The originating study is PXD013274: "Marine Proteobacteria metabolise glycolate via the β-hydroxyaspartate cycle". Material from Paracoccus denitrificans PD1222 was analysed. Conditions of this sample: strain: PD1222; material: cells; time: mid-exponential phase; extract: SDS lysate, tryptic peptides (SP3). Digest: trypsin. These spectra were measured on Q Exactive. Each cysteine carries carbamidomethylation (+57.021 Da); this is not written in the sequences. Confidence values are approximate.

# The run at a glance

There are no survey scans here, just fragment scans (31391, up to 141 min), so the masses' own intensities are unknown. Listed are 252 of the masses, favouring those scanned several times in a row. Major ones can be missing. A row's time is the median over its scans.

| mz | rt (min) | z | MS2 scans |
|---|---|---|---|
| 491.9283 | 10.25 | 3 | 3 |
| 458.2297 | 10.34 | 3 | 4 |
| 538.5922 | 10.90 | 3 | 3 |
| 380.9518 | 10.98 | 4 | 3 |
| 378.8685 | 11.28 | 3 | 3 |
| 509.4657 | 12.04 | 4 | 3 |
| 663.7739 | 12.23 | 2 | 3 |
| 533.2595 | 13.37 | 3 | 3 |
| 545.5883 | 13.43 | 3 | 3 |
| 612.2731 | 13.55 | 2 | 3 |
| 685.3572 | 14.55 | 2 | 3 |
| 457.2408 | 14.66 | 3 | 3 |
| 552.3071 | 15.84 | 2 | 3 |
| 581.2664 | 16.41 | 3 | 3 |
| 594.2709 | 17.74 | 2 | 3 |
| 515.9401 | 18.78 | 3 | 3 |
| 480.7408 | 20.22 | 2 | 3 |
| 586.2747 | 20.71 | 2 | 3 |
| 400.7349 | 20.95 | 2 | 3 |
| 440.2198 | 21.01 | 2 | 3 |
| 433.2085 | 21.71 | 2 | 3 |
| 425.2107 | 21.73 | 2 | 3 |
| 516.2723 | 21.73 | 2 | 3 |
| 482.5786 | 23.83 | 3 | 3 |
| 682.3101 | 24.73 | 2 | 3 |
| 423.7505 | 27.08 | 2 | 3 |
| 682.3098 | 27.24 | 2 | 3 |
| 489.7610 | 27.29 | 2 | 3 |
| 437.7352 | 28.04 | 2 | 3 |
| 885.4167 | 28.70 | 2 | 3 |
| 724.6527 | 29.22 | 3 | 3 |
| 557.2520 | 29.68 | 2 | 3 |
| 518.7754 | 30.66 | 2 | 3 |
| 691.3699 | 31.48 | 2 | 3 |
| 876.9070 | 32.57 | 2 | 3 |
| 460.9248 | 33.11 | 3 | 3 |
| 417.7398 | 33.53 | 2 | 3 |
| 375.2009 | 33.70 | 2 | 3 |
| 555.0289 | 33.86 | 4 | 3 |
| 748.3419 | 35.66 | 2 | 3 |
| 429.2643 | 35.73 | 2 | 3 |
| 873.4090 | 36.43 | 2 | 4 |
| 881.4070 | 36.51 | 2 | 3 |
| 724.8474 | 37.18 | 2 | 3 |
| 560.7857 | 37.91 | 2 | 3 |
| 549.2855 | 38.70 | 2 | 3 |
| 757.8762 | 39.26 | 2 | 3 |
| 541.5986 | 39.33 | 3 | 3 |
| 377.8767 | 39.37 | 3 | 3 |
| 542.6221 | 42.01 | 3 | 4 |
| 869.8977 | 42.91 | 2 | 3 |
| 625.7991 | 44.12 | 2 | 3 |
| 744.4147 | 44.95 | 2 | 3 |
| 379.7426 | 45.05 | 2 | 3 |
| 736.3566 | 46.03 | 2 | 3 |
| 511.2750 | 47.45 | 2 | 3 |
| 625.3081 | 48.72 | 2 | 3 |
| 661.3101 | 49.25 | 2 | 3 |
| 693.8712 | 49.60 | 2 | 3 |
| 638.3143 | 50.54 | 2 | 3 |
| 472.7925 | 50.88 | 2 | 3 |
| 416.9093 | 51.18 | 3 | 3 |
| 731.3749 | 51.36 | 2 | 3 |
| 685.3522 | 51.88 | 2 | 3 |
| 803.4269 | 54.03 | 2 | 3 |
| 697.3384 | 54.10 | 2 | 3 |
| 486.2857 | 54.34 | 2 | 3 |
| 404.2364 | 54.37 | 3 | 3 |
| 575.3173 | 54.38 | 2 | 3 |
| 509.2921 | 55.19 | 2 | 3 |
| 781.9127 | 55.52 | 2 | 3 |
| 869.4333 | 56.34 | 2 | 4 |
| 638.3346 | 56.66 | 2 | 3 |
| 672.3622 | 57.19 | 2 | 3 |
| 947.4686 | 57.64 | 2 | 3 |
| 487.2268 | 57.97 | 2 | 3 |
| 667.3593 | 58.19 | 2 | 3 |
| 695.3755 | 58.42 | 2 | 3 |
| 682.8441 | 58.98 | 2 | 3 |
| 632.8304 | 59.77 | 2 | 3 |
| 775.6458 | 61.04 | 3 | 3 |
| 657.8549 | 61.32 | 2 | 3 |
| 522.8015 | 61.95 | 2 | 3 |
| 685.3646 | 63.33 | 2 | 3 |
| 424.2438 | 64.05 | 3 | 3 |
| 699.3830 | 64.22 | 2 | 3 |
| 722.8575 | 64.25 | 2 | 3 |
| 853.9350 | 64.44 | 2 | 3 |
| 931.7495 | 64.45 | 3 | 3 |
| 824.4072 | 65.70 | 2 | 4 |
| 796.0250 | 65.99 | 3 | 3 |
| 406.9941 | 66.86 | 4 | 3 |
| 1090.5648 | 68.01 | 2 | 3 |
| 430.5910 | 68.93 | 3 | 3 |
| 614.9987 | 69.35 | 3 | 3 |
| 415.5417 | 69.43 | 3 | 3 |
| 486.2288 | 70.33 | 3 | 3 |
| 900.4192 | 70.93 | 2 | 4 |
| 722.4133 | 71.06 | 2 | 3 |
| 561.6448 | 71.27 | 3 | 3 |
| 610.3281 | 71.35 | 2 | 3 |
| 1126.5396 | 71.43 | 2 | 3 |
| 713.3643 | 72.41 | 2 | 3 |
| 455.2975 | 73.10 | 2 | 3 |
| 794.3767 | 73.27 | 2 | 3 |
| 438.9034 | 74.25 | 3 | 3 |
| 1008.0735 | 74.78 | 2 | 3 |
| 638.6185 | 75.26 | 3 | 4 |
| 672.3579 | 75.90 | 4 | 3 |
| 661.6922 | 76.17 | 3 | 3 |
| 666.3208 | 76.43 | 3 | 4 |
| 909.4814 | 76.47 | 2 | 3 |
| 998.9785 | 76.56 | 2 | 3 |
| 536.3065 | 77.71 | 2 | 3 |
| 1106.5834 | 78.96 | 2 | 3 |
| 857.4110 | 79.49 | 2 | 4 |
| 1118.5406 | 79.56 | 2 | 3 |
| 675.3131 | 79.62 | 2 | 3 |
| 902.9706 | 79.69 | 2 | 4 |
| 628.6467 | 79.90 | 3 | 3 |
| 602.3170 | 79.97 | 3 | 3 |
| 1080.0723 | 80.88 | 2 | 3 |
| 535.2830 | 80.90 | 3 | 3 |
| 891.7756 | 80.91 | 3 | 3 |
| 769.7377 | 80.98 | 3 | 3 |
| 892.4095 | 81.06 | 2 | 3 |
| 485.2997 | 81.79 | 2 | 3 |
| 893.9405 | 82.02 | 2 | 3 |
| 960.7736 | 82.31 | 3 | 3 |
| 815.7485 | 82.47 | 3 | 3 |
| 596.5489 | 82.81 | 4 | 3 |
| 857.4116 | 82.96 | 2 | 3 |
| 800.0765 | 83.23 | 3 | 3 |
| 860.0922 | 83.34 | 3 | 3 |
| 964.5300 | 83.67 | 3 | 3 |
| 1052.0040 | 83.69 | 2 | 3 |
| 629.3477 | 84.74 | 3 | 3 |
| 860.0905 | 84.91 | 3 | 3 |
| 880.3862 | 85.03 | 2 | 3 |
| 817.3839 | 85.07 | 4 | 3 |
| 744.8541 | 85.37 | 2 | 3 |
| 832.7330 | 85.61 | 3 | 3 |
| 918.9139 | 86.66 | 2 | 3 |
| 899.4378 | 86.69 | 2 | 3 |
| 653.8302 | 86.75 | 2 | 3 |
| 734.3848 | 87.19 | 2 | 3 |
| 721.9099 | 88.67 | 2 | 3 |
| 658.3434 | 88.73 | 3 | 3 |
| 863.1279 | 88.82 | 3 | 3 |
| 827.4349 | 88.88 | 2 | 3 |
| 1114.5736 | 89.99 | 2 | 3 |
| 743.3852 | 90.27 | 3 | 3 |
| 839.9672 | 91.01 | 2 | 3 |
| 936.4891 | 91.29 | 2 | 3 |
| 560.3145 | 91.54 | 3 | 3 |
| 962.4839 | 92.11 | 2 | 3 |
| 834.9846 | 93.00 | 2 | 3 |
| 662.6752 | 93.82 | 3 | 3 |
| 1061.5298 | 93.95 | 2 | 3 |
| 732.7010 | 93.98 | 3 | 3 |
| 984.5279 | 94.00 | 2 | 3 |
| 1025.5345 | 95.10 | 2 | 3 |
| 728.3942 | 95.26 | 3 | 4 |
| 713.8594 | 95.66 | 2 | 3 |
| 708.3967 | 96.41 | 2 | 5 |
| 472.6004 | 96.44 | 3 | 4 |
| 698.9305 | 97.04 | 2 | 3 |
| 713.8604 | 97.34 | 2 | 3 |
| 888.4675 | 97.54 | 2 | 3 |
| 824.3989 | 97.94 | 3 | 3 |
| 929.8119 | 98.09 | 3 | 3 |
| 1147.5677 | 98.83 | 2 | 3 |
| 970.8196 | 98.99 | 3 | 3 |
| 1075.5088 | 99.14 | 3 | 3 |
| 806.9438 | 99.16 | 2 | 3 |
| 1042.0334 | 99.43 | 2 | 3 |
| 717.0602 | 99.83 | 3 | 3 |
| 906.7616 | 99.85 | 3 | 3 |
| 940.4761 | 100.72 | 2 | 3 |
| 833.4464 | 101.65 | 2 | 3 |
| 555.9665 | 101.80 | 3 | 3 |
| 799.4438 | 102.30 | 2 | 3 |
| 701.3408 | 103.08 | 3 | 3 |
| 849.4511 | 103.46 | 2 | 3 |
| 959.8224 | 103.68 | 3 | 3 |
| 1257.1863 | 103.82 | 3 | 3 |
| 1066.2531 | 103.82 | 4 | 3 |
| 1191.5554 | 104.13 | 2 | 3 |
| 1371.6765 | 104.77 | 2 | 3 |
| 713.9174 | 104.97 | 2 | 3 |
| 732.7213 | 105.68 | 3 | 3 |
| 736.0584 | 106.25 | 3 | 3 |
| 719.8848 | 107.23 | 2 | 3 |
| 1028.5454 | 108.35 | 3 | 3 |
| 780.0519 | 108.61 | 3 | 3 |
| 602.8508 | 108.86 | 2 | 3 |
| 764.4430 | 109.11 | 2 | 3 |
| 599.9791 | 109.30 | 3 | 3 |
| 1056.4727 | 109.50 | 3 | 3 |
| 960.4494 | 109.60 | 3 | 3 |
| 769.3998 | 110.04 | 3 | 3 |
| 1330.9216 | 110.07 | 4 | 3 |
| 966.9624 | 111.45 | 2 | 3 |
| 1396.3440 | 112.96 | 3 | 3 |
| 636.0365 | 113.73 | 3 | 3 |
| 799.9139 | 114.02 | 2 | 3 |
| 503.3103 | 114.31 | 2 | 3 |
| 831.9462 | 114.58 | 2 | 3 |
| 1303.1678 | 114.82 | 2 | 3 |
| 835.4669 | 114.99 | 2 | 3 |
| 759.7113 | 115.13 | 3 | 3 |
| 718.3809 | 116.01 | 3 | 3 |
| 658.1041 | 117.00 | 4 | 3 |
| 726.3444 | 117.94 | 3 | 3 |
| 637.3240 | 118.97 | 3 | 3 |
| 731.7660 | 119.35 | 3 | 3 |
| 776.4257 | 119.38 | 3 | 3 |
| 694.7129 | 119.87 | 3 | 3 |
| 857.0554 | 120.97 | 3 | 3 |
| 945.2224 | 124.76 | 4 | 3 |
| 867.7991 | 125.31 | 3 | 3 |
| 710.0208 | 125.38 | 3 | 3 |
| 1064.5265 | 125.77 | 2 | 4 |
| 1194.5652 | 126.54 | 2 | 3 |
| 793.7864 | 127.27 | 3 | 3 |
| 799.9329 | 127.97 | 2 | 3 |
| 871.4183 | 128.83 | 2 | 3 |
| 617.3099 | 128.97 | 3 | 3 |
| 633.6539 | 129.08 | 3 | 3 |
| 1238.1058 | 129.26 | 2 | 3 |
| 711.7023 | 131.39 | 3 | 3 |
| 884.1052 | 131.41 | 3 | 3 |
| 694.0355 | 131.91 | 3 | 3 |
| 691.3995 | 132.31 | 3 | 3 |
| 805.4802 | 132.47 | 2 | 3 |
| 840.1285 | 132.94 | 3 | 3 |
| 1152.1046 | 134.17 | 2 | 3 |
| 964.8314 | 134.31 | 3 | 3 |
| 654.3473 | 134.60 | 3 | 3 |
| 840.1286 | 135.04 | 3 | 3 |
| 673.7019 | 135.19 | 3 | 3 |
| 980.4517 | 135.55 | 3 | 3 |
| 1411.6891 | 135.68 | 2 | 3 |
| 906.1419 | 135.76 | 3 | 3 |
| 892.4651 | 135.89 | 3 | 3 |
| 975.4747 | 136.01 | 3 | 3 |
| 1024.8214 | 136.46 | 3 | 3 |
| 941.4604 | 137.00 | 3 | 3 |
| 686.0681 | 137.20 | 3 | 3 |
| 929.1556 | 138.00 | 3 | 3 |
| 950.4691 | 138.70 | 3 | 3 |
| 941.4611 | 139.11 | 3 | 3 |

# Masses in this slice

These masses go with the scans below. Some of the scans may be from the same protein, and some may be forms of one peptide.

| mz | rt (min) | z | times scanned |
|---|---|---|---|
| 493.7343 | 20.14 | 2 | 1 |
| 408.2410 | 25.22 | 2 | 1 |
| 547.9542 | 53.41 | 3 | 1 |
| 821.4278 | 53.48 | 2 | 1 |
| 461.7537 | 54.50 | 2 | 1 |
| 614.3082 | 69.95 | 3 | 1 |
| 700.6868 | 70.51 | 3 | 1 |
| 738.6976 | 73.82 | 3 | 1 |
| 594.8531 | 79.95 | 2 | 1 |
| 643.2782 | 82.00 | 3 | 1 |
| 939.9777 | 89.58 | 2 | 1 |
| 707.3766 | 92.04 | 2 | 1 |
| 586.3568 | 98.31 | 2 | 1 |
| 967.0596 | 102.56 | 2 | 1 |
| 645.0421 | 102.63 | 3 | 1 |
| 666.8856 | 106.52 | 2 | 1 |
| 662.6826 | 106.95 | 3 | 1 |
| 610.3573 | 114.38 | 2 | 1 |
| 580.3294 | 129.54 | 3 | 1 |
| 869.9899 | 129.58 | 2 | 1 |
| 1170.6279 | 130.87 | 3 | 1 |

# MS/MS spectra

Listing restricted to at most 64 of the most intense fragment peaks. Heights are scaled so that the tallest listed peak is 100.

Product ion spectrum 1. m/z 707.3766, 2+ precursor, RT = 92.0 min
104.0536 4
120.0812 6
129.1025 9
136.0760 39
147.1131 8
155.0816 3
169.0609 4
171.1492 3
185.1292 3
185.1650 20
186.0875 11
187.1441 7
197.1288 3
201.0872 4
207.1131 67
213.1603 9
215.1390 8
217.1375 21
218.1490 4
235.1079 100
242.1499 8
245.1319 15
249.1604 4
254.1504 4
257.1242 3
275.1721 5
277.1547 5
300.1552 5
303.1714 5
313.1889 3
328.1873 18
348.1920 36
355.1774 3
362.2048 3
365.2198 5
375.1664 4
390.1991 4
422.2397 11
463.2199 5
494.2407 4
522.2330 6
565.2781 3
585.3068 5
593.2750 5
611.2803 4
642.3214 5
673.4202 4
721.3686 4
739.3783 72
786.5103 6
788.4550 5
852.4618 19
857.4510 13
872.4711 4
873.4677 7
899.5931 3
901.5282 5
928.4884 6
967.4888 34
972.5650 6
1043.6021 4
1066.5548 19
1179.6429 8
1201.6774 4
Ion assignments: 147.1131 = y1 +K | 218.1490 = y2 +A | 365.2198 = y3 +F | 422.2397 = y4 +G | 585.3068 = y5 +Y | 642.3214 = y6 +G | 739.3783 = y7 +P | 852.4618 = y8 +L | 967.4888 = y9 +D | 1066.5548 = y10 +V | 1179.6429 = y11 +L | 235.1079 = b2 +AY | 348.1920 = b3 +L | 129.1025 = y1-18 | 207.1131 = a2 | 155.0816 = int(PG) | 185.1650 = int(LV-28) | 213.1603 = int(LV) | 249.1604 = int(YL-28) | 277.1547 = int(YL) | 328.1873 = int(LVD) | 375.1664 = int(PGYG) | 522.2330 = int(PGYGF) | 593.2750 = int(PGYGFA) | 120.0812 = imm F | 136.0760 = imm Y
Rank 1: AYLVDLPGYGFAK, confident

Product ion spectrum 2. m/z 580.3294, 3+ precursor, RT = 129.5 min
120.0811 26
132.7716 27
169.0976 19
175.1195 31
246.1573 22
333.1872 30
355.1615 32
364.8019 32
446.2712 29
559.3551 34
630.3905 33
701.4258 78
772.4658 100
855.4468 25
Ion assignments: 175.1195 = y1 +R | 246.1573 = y2 +A | 333.1872 = y3 +S | 446.2712 = y4 +L | 559.3551 = y5 +L | 630.3905 = y6 +A | 701.4258 = y7 +A | 772.4658 = y8 +A | 169.0976 = b2-18 | 355.1615 = int(PAAD)
Rank 1: VSEPAADLAIAAALLSAR, probable

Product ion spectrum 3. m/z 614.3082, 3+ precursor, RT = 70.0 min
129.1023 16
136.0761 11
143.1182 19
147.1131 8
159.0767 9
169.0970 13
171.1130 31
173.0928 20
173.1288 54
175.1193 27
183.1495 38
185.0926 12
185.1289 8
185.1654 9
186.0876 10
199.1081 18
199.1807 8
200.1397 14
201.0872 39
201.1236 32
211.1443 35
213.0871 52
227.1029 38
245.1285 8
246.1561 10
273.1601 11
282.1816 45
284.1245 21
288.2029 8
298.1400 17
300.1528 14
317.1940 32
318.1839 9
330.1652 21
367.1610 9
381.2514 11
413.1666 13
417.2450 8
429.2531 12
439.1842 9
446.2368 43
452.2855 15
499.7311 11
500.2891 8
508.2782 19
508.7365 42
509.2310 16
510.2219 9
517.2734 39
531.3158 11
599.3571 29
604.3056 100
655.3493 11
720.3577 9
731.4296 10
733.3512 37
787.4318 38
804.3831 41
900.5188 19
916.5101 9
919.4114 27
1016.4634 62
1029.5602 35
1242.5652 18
Ion assignments: 175.1193 = y1 +R | 246.1561 = y2 +A | 317.1940 = y3 +A | 446.2368 = y4 +E | 517.2734 = y5 +A | 604.3056 = y6 +S | 733.3512 = y7 +E | 804.3831 = y8 +A | 919.4114 = y9 +D | 1016.4634 = y10 +P | 508.7365 = y10^2 | 1242.5652 = y12 +PE | 171.1130 = b2 +VA | 318.1839 = b3 +F | 599.3571 = b6 +PIA | 499.7311 = y10-18^2 | 143.1182 = a2 | 159.0767 = int(SA) | 169.0970 = int(AP) | 173.0928 = int(AE-28) | 183.1495 = int(PI-28) | 185.0926 = int(PD-28) | 185.1289 = int(IA) | 199.1081 = int(PE-28) | 201.0872 = int(AE) | 211.1443 = int(PI) | 213.0871 = int(PD) | 227.1029 = int(PE) | 245.1285 = int(FP) | 282.1816 = int(PIA) | 284.1245 = int(PDA) | 298.1400 = int(APE) | 413.1666 = int(EPDA) | 429.2531 = int(AFPI) | 439.1842 = int(PEPD) | 508.2782 = int(PIAPE) | 510.2219 = int(PEPDA)
Rank 1: VAFPIAPEPDAESAEAAR, confident

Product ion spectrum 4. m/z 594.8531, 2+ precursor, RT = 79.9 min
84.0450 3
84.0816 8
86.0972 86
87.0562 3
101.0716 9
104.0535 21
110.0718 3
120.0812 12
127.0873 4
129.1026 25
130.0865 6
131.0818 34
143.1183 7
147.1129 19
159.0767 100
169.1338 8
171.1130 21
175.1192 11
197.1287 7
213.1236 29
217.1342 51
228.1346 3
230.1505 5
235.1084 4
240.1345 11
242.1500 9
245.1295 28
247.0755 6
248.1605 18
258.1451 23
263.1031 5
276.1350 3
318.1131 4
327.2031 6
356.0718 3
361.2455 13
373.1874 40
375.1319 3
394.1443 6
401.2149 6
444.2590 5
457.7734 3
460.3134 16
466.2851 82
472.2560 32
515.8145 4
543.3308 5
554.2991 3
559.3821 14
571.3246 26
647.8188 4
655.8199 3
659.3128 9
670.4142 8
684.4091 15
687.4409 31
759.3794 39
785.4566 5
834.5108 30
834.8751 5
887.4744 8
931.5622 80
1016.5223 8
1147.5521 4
Ion assignments: 147.1129 = y1 +K | 248.1605 = y2 +T | 361.2455 = y3 +L | 460.3134 = y4 +V | 559.3821 = y5 +V | 687.4409 = y6 +Q | 834.5108 = y7 +F | 931.5622 = y8 +P | 466.2851 = y8^2 | 515.8145 = y9^2 +V | 159.0767 = b2 +SA | 258.1451 = b3 +V | 129.1026 = y1-18 | 130.0865 = y1-17 | 670.4142 = y6-17 | 457.7734 = y8-17^2 | 240.1345 = b3-18 | 131.0818 = a2 | 230.1505 = a3 | 169.1338 = int(VP-28) | 197.1287 = int(VP) | 217.1342 = int(PF-28) | 228.1346 = int(QV) | 245.1295 = int(PF) | 276.1350 = int(FQ) | 327.2031 = int(QVV) | 373.1874 = int(PFQ) | 472.2560 = int(VPFQ) | 571.3246 = int(PFQVV) | 684.4091 = int(PFQVVL) | 84.0450 = imm Q-17 | 84.0816 = imm K-17 | 86.0972 = imm L/I | 101.0716 = imm Q | 120.0812 = imm F
Rank 1: SAVPFQVVLTK, confident
Another precursor seems to contribute: IGAMDFMEKPFNPER (3+, m/z 594.62): 171.1130 = b2 | 175.1192 = y1 | 242.1500 = b3 | 401.2149 = y3 | 759.3794 = y6 | 887.4744 = y7 | 1016.5223 = y8 | 1147.5521 = y9

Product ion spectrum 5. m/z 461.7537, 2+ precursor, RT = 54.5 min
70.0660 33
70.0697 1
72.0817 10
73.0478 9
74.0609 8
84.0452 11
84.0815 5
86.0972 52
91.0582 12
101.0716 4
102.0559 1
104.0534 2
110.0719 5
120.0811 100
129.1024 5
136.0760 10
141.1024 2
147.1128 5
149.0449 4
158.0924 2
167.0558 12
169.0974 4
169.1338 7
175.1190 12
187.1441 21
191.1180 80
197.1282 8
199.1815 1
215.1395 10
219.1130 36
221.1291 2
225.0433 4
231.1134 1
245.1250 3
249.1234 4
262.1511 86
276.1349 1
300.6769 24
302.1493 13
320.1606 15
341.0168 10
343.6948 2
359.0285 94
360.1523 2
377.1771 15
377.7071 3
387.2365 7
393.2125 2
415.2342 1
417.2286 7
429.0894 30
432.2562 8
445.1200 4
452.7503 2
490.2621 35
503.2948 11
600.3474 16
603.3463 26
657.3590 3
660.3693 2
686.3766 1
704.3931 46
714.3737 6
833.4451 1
Ion assignments: 175.1190 = y1 +R | 262.1511 = y2 +S | 377.1771 = y3 +D | 490.2621 = y4 +I | 603.3463 = y5 +L | 704.3931 = y6 +T | 219.1130 = b2 +AF | 320.1606 = b3 +T | 158.0924 = y1-17 | 245.1250 = y2-17 | 360.1523 = y3-17 | 686.3766 = y6-18 | 343.6948 = y6-18^2 | 833.4451 = y7-18 | 417.2286 = y7-18^2 | 302.1493 = b3-18 | 415.2342 = b4-18 | 191.1180 = a2 | 452.7503 = precursor-18^2 | 187.1441 = int(TL-28) | 197.1282 = int(TL-18) | 215.1395 = int(TL) | 221.1291 = int(FT-28) | 231.1134 = int(FT-18) | 249.1234 = int(FT) | 74.0609 = imm T | 86.0972 = imm L/I | 120.0811 = imm F
Rank 1: AFTLIDSR, confident

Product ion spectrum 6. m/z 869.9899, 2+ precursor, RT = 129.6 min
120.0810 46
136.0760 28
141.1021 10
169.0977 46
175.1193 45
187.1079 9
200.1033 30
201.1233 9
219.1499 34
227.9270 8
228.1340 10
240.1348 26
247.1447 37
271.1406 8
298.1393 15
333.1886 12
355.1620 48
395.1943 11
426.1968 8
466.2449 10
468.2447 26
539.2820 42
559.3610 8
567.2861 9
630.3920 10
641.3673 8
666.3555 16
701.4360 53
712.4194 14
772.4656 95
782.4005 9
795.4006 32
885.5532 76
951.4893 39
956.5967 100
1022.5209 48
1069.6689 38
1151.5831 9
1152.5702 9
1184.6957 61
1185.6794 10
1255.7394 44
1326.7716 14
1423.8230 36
The same neutral mass as scan 2, in a different charge state and at about the same time. Recurring here: that scan's y1, y3, y5, y6, y7 and y8.
Ion assignments: 175.1193 = y1 +R | 333.1886 = y3 +SA | 559.3610 = y5 +LL | 630.3920 = y6 +A | 701.4360 = y7 +A | 772.4656 = y8 +A | 885.5532 = y9 +I | 956.5967 = y10 +A | 1069.6689 = y11 +L | 1184.6957 = y12 +D | 1255.7394 = y13 +A | 1326.7716 = y14 +A | 1423.8230 = y15 +P | 712.4194 = y15^2 | 187.1079 = b2 +VS | 169.0977 = b2-18 | 298.1393 = b3-18 | 395.1943 = b4-18 | 201.1233 = int(LS) | 240.1348 = int(PAA) | 355.1620 = int(PAAD) | 468.2447 = int(PAADL) | 539.2820 = int(PAADLA)
Rank 1: VSEPAADLAIAAALLSAR, confident
Another precursor seems to contribute: FVINPDVTVAQAAQEAGVEVTGYAR (3+, m/z 869.11): 247.1447 = b2 | 466.2449 = y4 | 567.2861 = y5 | 666.3555 = y6 | 795.4006 = y7 | 951.4893 = y9 | 1022.5209 = y10

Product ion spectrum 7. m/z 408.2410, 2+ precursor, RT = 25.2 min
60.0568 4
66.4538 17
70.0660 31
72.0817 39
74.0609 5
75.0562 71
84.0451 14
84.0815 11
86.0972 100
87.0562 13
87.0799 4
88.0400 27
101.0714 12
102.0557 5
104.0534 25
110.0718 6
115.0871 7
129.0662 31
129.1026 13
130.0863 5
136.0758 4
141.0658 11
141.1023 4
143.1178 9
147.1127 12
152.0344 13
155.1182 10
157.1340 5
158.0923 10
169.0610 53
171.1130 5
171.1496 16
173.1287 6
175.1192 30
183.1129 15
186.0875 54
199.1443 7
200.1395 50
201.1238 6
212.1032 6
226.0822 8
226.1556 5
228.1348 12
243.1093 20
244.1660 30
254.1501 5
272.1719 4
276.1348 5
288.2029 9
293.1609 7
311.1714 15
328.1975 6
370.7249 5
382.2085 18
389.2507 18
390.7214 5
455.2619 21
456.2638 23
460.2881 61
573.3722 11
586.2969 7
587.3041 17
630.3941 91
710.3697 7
Ion assignments: 175.1192 = y1 +R | 288.2029 = y2 +L | 389.2507 = y3 +T | 460.2881 = y4 +A | 573.3722 = y5 +I | 630.3941 = y6 +G | 186.0875 = b2 +GQ | 243.1093 = b3 +G | 370.7249 = y7-18^2 | 169.0610 = b2-17 | 226.0822 = b3-17 | 158.0923 = a2 | 74.0609 = imm T | 84.0451 = imm Q-17 | 86.0972 = imm L/I | 101.0714 = imm Q
Rank 1: GQGIATLR, confident

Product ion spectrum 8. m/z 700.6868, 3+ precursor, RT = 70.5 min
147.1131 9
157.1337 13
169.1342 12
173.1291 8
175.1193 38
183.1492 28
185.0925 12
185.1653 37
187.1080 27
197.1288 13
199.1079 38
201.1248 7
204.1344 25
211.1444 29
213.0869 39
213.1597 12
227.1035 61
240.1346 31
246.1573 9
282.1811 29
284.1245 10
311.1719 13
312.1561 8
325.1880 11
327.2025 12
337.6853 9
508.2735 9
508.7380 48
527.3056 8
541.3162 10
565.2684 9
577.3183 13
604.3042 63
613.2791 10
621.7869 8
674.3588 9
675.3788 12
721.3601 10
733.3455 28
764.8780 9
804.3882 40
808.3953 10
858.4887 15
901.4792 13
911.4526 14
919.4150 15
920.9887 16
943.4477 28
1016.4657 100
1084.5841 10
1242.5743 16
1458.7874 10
Against scan 3, the neutral mass is about 259.14 Da heavier. Recurring here: that scan's y2, y6, y7, y8, y9, y10, y10^2 and y12. Moved by the same mass: that scan's b3 to 577.3183 (b5 here), b6 to 858.4887 (b8 here).
Ion assignments: 175.1193 = y1 +R | 246.1573 = y2 +A | 604.3042 = y6 | 733.3455 = y7 +E | 804.3882 = y8 +A | 919.4150 = y9 +D | 1016.4657 = y10 +P | 508.7380 = y10^2 | 1242.5743 = y12 +PE | 621.7869 = y12^2 | 577.3183 = b5 | 674.3588 = b6 +P | 337.6853 = b6^2 | 858.4887 = b8 +IA | 1084.5841 = b10 +PE | 613.2791 = y12-17^2 | 183.1492 = int(PI-28) | 185.0925 = int(PD-28) | 199.1079 = int(PE-28) | 211.1444 = int(PI) | 213.0869 = int(PD) | 227.1035 = int(PE) | 282.1811 = int(PIA) | 284.1245 = int(PDA)
Rank 1: MKVAFPIAPEPDAESAEAAR, confident

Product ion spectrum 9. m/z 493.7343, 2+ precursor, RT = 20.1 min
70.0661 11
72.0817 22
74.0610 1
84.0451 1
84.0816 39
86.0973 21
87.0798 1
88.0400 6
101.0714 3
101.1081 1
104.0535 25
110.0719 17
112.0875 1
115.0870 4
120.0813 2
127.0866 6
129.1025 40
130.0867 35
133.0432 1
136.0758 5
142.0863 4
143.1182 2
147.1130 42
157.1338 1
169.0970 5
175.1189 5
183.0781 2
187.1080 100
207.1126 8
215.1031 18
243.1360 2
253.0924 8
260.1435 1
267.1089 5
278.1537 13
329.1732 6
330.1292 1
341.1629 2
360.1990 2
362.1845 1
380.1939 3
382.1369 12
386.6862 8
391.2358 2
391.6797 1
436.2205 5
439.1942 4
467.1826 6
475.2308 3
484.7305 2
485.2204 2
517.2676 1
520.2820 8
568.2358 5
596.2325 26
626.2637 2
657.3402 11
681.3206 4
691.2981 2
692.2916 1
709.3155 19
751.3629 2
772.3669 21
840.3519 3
Ion assignments: 147.1130 = y1 +K | 278.1537 = y2 +M | 391.2358 = y3 +I | 520.2820 = y4 +E | 657.3402 = y5 +H | 329.1732 = y5^2 | 772.3669 = y6 +D | 386.6862 = y6^2 | 436.2205 = y7^2 +V | 215.1031 = b2 +DV | 330.1292 = b3 +D | 596.2325 = b5 +HE | 709.3155 = b6 +I | 840.3519 = b7 +M | 129.1025 = y1-18 | 130.0867 = y1-17 | 260.1435 = y2-18 | 691.2981 = b6-18 | 88.0400 = a1 | 187.1080 = a2 | 568.2358 = a5 | 681.3206 = a6 | 484.7305 = precursor-18^2 | 485.2204 = precursor-17^2 | 243.1360 = int(EI) | 253.0924 = int(DH) | 267.1089 = int(HE) | 362.1845 = int(HEI-18) | 380.1939 = int(HEI) | 382.1369 = int(DHE) | 72.0817 = imm V | 84.0451 = imm E-18 | 84.0816 = imm K-17 | 86.0973 = imm L/I | 101.1081 = imm K | 104.0535 = imm M | 110.0719 = imm H
Rank 1: DVDHEIMK, confident

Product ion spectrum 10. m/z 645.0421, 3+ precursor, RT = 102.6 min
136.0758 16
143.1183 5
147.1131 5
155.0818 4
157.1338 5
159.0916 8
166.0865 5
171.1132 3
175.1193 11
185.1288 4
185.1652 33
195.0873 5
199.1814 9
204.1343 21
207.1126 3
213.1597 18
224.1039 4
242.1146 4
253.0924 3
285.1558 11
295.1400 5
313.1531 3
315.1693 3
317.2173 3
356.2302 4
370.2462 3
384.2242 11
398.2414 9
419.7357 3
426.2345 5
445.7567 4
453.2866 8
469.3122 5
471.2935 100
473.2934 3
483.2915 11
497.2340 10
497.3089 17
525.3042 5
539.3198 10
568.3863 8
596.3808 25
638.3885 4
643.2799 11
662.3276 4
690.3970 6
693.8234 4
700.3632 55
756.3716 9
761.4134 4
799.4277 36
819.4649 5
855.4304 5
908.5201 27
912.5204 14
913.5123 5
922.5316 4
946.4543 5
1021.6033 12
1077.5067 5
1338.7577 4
Ion assignments: 147.1131 = y1 +K | 204.1343 = y2 +G | 317.2173 = y3 +I | 471.2935 = y5 +PG | 700.3632 = y8 +GGD | 799.4277 = y9 +V | 912.5204 = y10 +L | 213.1597 = b2 +VL | 384.2242 = b5 +GGG | 497.3089 = b6 +L | 596.3808 = b7 +V | 908.5201 = b11 | 1021.6033 = b12 +I | 356.2302 = y4-18 | 819.4649 = b10-18 | 185.1652 = a2 | 469.3122 = a6 | 143.1183 = int(LG-28) | 155.0818 = int(PG) | 157.1338 = int(AI-28) | 171.1132 = int(LG) | 185.1288 = int(AI) | 224.1039 = int(PGS-18) | 242.1146 = int(PGS) | 285.1558 = int(LGGG) | 313.1531 = int(PGSA) | 426.2345 = int(PGSAI) | 539.3198 = int(PGSAIL)
Rank 1: VLGGGLVPGSAILVGGDPGIGK, confident
Another precursor seems to contribute: HGYVDALVMFHDLTEGK (3+, m/z 644.65): 195.0873 = b2 | 643.2799 = b6 | 756.3716 = b7 | 855.4304 = b8 | 1077.5067 = y9

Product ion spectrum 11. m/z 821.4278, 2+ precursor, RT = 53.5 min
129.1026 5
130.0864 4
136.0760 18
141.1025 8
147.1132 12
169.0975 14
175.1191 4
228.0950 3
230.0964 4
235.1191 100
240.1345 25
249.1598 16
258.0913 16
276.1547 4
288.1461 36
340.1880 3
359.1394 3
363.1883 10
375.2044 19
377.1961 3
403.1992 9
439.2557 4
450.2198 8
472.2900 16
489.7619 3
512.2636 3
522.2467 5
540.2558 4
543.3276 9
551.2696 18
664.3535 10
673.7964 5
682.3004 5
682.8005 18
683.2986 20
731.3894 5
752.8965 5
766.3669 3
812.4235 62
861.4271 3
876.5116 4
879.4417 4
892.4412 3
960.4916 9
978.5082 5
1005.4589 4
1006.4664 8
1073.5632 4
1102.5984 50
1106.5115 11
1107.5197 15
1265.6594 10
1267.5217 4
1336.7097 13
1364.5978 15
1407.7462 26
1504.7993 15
Ion assignments: 147.1132 = y1 +K | 276.1547 = y2 +E | 363.1883 = y3 +S | 450.2198 = y4 +S | 551.2696 = y5 +T | 664.3535 = y6 +I | 876.5116 = y8 +LV | 1102.5984 = y10 +PE | 1265.6594 = y11 +Y | 1336.7097 = y12 +A | 1407.7462 = y13 +A | 1504.7993 = y14 +P | 752.8965 = y14^2 | 235.1191 = b2 +HP | 377.1961 = b4 +AA | 540.2558 = b5 +Y | 766.3669 = b7 +PE | 879.4417 = b8 +L | 978.5082 = b9 +V | 489.7619 = b9^2 | 129.1026 = y1-18 | 130.0864 = y1-17 | 288.1461 = b3-18 | 522.2467 = b5-18 | 861.4271 = b8-18 | 960.4916 = b9-18 | 1073.5632 = b10-18 | 512.2636 = a5 | 812.4235 = precursor-18^2 | 141.1025 = int(PA-28) | 169.0975 = int(PA) | 240.1345 = int(PAA) | 340.1880 = int(PEL) | 403.1992 = int(PAAY) | 439.2557 = int(PELV) | 136.0760 = imm Y
Rank 1: HPAAYPELVITSSEK, confident
Another precursor seems to contribute: LYPCTNCGMAPLSR (2+, m/z 820.37): 175.1191 = y1 | 472.2900 = y4 | 543.3276 = y5 | 731.3894 = y7 | 1005.4589 = y9 | 1106.5115 = y10

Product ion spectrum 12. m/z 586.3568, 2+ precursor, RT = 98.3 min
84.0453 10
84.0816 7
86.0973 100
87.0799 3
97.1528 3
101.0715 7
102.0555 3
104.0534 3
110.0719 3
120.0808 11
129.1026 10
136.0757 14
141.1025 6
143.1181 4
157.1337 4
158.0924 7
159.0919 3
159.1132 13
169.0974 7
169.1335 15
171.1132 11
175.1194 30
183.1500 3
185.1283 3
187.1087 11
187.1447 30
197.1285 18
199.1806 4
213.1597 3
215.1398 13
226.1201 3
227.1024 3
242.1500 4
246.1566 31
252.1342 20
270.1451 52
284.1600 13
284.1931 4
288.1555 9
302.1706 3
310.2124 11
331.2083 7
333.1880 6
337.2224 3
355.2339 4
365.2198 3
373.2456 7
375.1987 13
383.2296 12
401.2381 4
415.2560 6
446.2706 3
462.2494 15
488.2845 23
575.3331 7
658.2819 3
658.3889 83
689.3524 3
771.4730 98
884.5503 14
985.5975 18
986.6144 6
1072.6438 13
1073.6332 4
Ion assignments: 175.1194 = y1 +R | 246.1566 = y2 +A | 375.1987 = y3 +E | 488.2845 = y4 +L | 658.3889 = y6 +AV | 771.4730 = y7 +L | 884.5503 = y8 +I | 985.5975 = y9 +T | 1072.6438 = y10 +S | 187.1087 = b2 +VS | 288.1555 = b3 +T | 401.2381 = b4 +I | 158.0924 = y1-17 | 169.0974 = b2-18 | 270.1451 = b3-18 | 383.2296 = b4-18 | 159.1132 = a2 | 373.2456 = a4 | 143.1181 = int(AV-28) | 157.1337 = int(LA-28) | 171.1132 = int(AV) | 185.1283 = int(LA) | 187.1447 = int(TI-28) | 197.1285 = int(TI-18) | 213.1597 = int(VL) | 215.1398 = int(TI) | 284.1600 = int(STI-18) | 302.1706 = int(STI) | 415.2560 = int(STIL) | 84.0453 = imm E-18 | 86.0973 = imm L/I | 102.0555 = imm E
Rank 1: VSTILAVLEAR, confident

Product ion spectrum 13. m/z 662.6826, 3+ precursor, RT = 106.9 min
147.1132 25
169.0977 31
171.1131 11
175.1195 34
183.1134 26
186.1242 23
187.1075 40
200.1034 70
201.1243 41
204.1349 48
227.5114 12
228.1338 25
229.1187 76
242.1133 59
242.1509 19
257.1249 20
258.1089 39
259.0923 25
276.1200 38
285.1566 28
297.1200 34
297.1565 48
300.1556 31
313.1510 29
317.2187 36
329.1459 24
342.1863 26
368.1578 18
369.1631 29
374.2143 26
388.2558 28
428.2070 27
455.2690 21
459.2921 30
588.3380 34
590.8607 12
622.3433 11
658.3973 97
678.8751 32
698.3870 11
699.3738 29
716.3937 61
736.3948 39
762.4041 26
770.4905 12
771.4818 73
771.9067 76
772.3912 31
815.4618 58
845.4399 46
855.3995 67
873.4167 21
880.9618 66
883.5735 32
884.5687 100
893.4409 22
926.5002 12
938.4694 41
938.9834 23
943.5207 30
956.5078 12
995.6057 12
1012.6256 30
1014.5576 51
Ion assignments: 147.1132 = y1 +K | 388.2558 = y3 +LQ | 459.2921 = y4 +A | 588.3380 = y5 +E | 716.3937 = y6 +Q | 815.4618 = y7 +V | 943.5207 = y8 +Q | 1014.5576 = y9 +A | 171.1131 = b2 +IG | 242.1509 = b3 +A | 873.4167 = b9 | 698.3870 = y6-18 | 699.3738 = y6-17 | 926.5002 = y8-17 | 855.3995 = b9-18 | 257.1249 = int(GAQ) | 329.1459 = int(QEA)
Rank 1: IGAQAMEATVAQVQEALQK, confident
Another precursor seems to contribute: SGPAQLLPMLIGK (2+, m/z 662.89): 204.1349 = y2 | 242.1133 = b3 | 313.1510 = b4 | 317.2187 = y3 | 658.3973 = y6 | 771.4818 = y7 | 884.5687 = y8 | 1012.6256 = y9

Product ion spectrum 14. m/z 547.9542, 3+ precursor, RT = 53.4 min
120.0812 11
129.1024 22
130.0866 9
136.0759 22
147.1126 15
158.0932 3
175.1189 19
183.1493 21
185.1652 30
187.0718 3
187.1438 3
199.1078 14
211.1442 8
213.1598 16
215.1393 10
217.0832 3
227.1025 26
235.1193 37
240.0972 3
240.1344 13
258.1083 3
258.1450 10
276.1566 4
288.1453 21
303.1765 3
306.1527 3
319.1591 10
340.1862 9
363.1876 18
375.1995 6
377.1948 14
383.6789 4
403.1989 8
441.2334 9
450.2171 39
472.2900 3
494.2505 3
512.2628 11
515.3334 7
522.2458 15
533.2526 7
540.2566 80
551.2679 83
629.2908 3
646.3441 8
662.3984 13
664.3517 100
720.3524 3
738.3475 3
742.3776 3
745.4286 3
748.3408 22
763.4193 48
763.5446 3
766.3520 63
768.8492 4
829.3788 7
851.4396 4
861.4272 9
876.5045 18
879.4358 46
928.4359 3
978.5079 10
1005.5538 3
The same neutral mass as scan 11, at another charge and at about the same time. Shared peaks include that scan's b9, y1, y2, y3, y4, y5, y6 and y8.
Ion assignments: 147.1126 = y1 +K | 276.1566 = y2 +E | 363.1876 = y3 +S | 450.2171 = y4 +S | 551.2679 = y5 +T | 664.3517 = y6 +I | 763.4193 = y7 +V | 876.5045 = y8 +L | 1005.5538 = y9 +E | 235.1193 = b2 +HP | 306.1527 = b3 +A | 377.1948 = b4 +A | 540.2566 = b5 +Y | 319.1591 = b6^2 +P | 766.3520 = b7 +E | 383.6789 = b7^2 | 879.4358 = b8 +L | 978.5079 = b9 +V | 129.1024 = y1-18 | 130.0866 = y1-17 | 258.1450 = y2-18 | 533.2526 = y5-18 | 646.3441 = y6-18 | 288.1453 = b3-18 | 522.2458 = b5-18 | 748.3408 = b7-18 | 861.4272 = b8-18 | 512.2628 = a5 | 851.4396 = a8 | 185.1652 = int(LV-28) | 187.1438 = int(IT-28) | 199.1078 = int(PE-28) | 213.1598 = int(LV) | 215.1393 = int(IT) | 217.0832 = int(SE) | 227.1025 = int(PE) | 240.1344 = int(PAA) | 340.1862 = int(PEL) | 403.1989 = int(PAAY) | 629.2908 = int(PAAYPE) | 136.0759 = imm Y
Rank 1: HPAAYPELVITSSEK, confident

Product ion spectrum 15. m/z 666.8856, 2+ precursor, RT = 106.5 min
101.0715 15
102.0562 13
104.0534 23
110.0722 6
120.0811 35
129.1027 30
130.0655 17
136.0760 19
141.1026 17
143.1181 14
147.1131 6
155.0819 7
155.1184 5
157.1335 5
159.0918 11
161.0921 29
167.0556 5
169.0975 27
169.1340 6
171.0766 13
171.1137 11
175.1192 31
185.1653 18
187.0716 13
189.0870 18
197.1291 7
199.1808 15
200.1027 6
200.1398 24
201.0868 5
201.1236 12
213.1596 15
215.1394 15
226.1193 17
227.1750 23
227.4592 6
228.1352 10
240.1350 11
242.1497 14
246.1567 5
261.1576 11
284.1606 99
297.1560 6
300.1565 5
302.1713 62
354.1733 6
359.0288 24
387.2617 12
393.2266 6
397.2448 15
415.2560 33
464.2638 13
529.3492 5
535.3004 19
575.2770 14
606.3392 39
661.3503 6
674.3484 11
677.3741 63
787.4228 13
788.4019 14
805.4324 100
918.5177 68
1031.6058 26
Ion assignments: 175.1192 = y1 +R | 246.1567 = y2 +A | 393.2266 = y3 +F | 464.2638 = y4 +A | 535.3004 = y5 +A | 606.3392 = y6 +A | 677.3741 = y7 +A | 805.4324 = y8 +Q | 918.5177 = y9 +L | 1031.6058 = y10 +L | 189.0870 = b2 +ST | 302.1713 = b3 +L | 415.2560 = b4 +L | 788.4019 = y8-17 | 171.0766 = b2-18 | 284.1606 = b3-18 | 397.2448 = b4-18 | 161.0921 = a2 | 387.2617 = a4 | 197.1291 = int(TL-18) | 199.1808 = int(LL-28) | 200.1027 = int(QA) | 215.1394 = int(TL) | 227.1750 = int(LL) | 242.1497 = int(LQ) | 101.0715 = imm Q | 120.0811 = imm F
Rank 1: STLLLQAAAAFAR, confident

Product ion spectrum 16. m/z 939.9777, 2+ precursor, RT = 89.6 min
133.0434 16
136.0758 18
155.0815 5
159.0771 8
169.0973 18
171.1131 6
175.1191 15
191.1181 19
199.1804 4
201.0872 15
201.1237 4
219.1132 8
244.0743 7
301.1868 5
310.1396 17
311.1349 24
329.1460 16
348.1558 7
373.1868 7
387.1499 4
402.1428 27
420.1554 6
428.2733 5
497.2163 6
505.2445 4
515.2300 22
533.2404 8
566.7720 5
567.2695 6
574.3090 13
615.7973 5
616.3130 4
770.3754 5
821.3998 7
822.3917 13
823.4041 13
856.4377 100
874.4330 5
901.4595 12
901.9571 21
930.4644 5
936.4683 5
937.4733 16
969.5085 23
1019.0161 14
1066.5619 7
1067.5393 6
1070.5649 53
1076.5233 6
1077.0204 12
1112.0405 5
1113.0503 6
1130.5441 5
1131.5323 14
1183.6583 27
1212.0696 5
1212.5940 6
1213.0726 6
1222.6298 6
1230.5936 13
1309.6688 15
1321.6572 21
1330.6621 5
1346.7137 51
Ion assignments: 301.1868 = y3 +GPK | 574.3090 = y5 +CL | 856.4377 = y8 +PNA | 969.5085 = y9 +L | 1070.5649 = y10 +T | 1183.6583 = y11 +I | 1346.7137 = y12 +Y | 159.0771 = b2 +SA | 420.1554 = b4 +CT | 533.2404 = b5 +I | 402.1428 = b4-18 | 515.2300 = b5-18 | 505.2445 = a5 | 155.0815 = int(GP) | 171.1131 = int(LG) | 133.0434 = imm C(cam) | 136.0758 = imm Y
Rank 1: SACTIYITLPNACLGPK, confident

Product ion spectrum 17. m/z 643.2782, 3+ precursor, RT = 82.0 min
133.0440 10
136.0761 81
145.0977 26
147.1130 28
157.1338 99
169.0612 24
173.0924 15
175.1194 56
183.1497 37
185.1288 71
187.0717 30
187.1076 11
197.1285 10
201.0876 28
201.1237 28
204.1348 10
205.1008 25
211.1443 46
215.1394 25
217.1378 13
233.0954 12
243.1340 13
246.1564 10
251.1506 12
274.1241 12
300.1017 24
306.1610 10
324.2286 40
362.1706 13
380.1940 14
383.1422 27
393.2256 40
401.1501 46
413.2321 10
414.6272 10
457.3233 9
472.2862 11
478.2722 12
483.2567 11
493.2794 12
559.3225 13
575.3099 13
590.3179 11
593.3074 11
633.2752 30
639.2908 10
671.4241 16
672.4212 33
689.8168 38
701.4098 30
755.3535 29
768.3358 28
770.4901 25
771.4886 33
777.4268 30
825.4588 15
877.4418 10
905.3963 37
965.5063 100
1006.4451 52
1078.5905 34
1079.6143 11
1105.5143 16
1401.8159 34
Ion assignments: 175.1194 = y1 +R | 246.1564 = y2 +A | 393.2256 = y3 +F | 639.2908 = y5 +MD | 768.3358 = y6 +E | 905.3963 = y7 +H | 1006.4451 = y8 +T | 1105.5143 = y9 +V | 633.2752 = y10^2 +C | 689.8168 = y11^2 +L | 187.0717 = b2 +EG | 169.0612 = b2-18 | 300.1017 = b3-18 | 401.1501 = b4-18 | 133.0440 = imm C(cam)
Rank 1: EGMTMLCVTHEMDFAR, confident

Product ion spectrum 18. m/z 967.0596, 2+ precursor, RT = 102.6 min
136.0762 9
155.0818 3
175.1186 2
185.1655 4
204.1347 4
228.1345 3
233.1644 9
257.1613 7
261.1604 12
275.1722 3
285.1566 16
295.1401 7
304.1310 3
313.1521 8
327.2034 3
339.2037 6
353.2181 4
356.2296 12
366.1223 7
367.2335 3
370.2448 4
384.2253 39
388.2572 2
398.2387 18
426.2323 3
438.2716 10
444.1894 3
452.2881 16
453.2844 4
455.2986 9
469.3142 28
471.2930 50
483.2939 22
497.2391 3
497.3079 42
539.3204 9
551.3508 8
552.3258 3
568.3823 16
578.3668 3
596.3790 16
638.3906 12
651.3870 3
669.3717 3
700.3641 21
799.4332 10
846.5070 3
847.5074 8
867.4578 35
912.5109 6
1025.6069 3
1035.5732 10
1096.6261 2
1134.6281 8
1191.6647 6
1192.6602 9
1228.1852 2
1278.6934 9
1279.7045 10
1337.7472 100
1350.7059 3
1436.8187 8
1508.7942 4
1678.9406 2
Same neutral mass as scan 10, in a different charge state and at about the same time. Recurring here: that scan's b5, b6, b7, y2, y5, y8, y9 and y10.
Ion assignments: 204.1347 = y2 +GK | 471.2930 = y5 +PGI | 700.3641 = y8 +GGD | 799.4332 = y9 +V | 912.5109 = y10 +L | 1025.6069 = y11 +I | 1337.7472 = y15 | 669.3717 = y15^2 | 1436.8187 = y16 +V | 327.2034 = b4 | 384.2253 = b5 +G | 497.3079 = b6 +L | 596.3790 = b7 +V | 356.2296 = y4-18 | 578.3668 = b7-18 | 185.1655 = a2 | 469.3142 = a6 | 568.3823 = a7 | 155.0818 = int(PG) | 228.1345 = int(LGG) | 285.1566 = int(LGGG) | 313.1521 = int(PGSA) | 367.2335 = int(GLVP) | 426.2323 = int(PGSAI) | 539.3204 = int(PGSAIL)
Rank 1: VLGGGLVPGSAILVGGDPGIGK, confident

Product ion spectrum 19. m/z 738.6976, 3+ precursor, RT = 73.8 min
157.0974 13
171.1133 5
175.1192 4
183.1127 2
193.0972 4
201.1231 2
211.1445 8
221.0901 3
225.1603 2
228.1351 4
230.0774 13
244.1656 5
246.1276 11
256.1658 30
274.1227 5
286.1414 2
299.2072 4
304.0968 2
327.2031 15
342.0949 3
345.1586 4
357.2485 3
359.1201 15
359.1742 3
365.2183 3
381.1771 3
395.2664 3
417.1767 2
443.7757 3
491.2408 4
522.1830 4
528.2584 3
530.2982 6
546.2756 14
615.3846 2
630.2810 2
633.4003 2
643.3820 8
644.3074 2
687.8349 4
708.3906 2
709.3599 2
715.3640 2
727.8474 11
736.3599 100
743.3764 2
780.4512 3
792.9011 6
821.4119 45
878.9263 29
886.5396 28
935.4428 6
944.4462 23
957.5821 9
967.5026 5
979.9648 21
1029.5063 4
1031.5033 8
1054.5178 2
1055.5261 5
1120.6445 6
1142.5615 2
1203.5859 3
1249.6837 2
Ion assignments: 175.1192 = y1 +R | 935.4428 = y8 | 546.2756 = y9^2 +R | 687.8349 = y12^2 +PAD | 736.3599 = y13^2 +P | 792.9011 = y14^2 +L | 821.4119 = y15^2 +G | 878.9263 = y16^2 +D | 944.4462 = y17^2 +M | 979.9648 = y18^2 +A | 1029.5063 = y19^2 +V | 157.0974 = b2 +GV | 256.1658 = b3 +V | 327.2031 = b4 +A | 743.3764 = b8 | 727.8474 = y13-17^2 | 299.2072 = a4 | 171.1133 = int(VA) | 211.1445 = int(LP) | 286.1414 = int(DGL) | 304.0968 = int(MDG) | 365.2183 = int(GLPP) | 381.1771 = int(PPAD)
Rank 1: GVVAMDGLPPADRPEVCFAGR, confident

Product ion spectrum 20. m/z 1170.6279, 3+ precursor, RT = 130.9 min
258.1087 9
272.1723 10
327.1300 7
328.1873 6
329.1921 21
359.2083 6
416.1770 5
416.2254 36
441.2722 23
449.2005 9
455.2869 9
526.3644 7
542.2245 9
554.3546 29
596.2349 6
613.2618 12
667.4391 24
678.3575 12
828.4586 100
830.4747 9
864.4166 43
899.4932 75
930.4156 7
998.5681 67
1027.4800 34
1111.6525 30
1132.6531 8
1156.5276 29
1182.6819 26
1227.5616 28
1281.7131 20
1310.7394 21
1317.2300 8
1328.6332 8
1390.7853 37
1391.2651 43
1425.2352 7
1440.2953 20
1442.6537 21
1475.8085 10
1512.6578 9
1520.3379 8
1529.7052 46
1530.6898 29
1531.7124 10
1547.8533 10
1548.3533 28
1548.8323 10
Ion assignments: 272.1723 = y2 +PR | 359.2083 = y3 +S | 828.4586 = y8 | 899.4932 = y9 +A | 998.5681 = y10 +V | 1111.6525 = y11 +L | 1182.6819 = y12 +A | 1310.7394 = y13 +Q | 1281.7131 = y25^2 | 1317.2300 = y26^2 +A | 1390.7853 = y27^2 +F | 1440.2953 = y28^2 +V | 1475.8085 = y29^2 +A | 1547.8533 = y31^2 +GS | 258.1087 = b3 +GEA | 416.1770 = b5 +SA | 327.1300 = b4-18 | 542.2245 = b7-18 | 613.2618 = b8-18 | 930.4156 = b11-18 | 1425.2352 = b30-17^2 | 1548.3533 = y31^2 isotope
Rank 1: GEASAGSAVFAGIEGTRPVLTEVQALVAPSTLASPR, probable

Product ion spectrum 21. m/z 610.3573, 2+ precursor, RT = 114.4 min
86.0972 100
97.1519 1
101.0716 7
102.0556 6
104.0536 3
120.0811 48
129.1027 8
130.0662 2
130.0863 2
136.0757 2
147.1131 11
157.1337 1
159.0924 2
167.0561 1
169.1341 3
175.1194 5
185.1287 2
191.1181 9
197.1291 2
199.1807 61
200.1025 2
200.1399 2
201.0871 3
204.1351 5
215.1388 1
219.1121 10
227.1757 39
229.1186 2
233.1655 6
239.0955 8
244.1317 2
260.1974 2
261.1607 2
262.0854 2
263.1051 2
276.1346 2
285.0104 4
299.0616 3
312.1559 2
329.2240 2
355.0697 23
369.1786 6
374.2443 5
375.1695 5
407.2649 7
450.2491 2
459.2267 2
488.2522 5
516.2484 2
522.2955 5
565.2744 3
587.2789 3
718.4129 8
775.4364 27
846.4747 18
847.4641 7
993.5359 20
Ion assignments: 147.1131 = y1 +K | 260.1974 = y2 +L | 407.2649 = y3 +F | 522.2955 = y4 +D | 718.4129 = y6 +PV | 775.4364 = y7 +G | 846.4747 = y8 +A | 993.5359 = y9 +F | 227.1757 = b2 +LL | 374.2443 = b3 +F | 129.1027 = y1-18 | 130.0863 = y1-17 | 199.1807 = a2 | 169.1341 = int(PV-28) | 191.1181 = int(FA-28) | 197.1291 = int(PV) | 219.1121 = int(FA) | 233.1655 = int(LF-28) | 261.1607 = int(LF) | 263.1051 = int(DF) | 276.1346 = int(FAG) | 312.1559 = int(PVD) | 369.1786 = int(GPVD) | 459.2267 = int(PVDF) | 86.0972 = imm L/I | 120.0811 = imm F
Rank 1: LLFAGPVDFLK, confident

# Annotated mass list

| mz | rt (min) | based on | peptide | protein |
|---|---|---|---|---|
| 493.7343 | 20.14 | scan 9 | DVDHEIMK | engB |
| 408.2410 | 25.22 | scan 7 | GQGIATLR | engB |
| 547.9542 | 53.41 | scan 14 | HPAAYPELVITSSEK | engB |
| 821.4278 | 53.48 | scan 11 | HPAAYPELVITSSEK | engB |
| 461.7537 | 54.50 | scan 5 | AFTLIDSR | engB |
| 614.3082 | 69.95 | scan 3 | VAFPIAPEPDAESAEAAR | engB |
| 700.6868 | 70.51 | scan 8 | MKVAFPIAPEPDAESAEAAR | engB |
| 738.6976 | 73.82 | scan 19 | GVVAMDGLPPADRPEVCFAGR | engB |
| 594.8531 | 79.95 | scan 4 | SAVPFQVVLTK | engB |
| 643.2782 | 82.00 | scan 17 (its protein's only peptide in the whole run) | EGMTMLCVTHEMDFAR | L-glutamate ABC transporter ATP-binding protein (A1BC98) (rests on one peptide) |
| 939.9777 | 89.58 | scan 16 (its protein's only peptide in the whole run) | SACTIYITLPNACLGPK | Uncharacterized protein (A1B3K9) (rests on one peptide) |
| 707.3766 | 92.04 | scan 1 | AYLVDLPGYGFAK | engB |
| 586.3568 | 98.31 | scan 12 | VSTILAVLEAR | radA |
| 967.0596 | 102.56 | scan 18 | VLGGGLVPGSAILVGGDPGIGK | radA |
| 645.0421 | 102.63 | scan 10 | VLGGGLVPGSAILVGGDPGIGK | radA |
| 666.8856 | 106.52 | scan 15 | STLLLQAAAAFAR | radA |
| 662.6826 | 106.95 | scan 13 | IGAQAMEATVAQVQEALQK | engB |
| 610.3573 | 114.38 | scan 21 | LLFAGPVDFLK | engB |
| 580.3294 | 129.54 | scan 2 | VSEPAADLAIAAALLSAR | radA |
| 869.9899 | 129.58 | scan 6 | VSEPAADLAIAAALLSAR | radA |
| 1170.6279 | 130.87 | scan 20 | GEASAGSAVFAGIEGTRPVLTEVQALVAPSTLASPR | radA |

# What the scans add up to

- Scans 1, 3, 4, 5, 7, 8, 9, 11, 13, 14, 19 and 21: 11 peptides of Probable GTP-binding protein EngB (engB, A1B0E6). These scans cover residues 1-52, 92-104, 130-137, 142-149, 154-164 and 168-209 of its 216 residues.
- Scans 2, 6, 10, 12, 15, 18 and 20: 5 peptides of DNA repair protein RadA (radA, A1B913). These scans cover residues 80-114, 286-321, 332-342 and 362-379 of its 454 residues.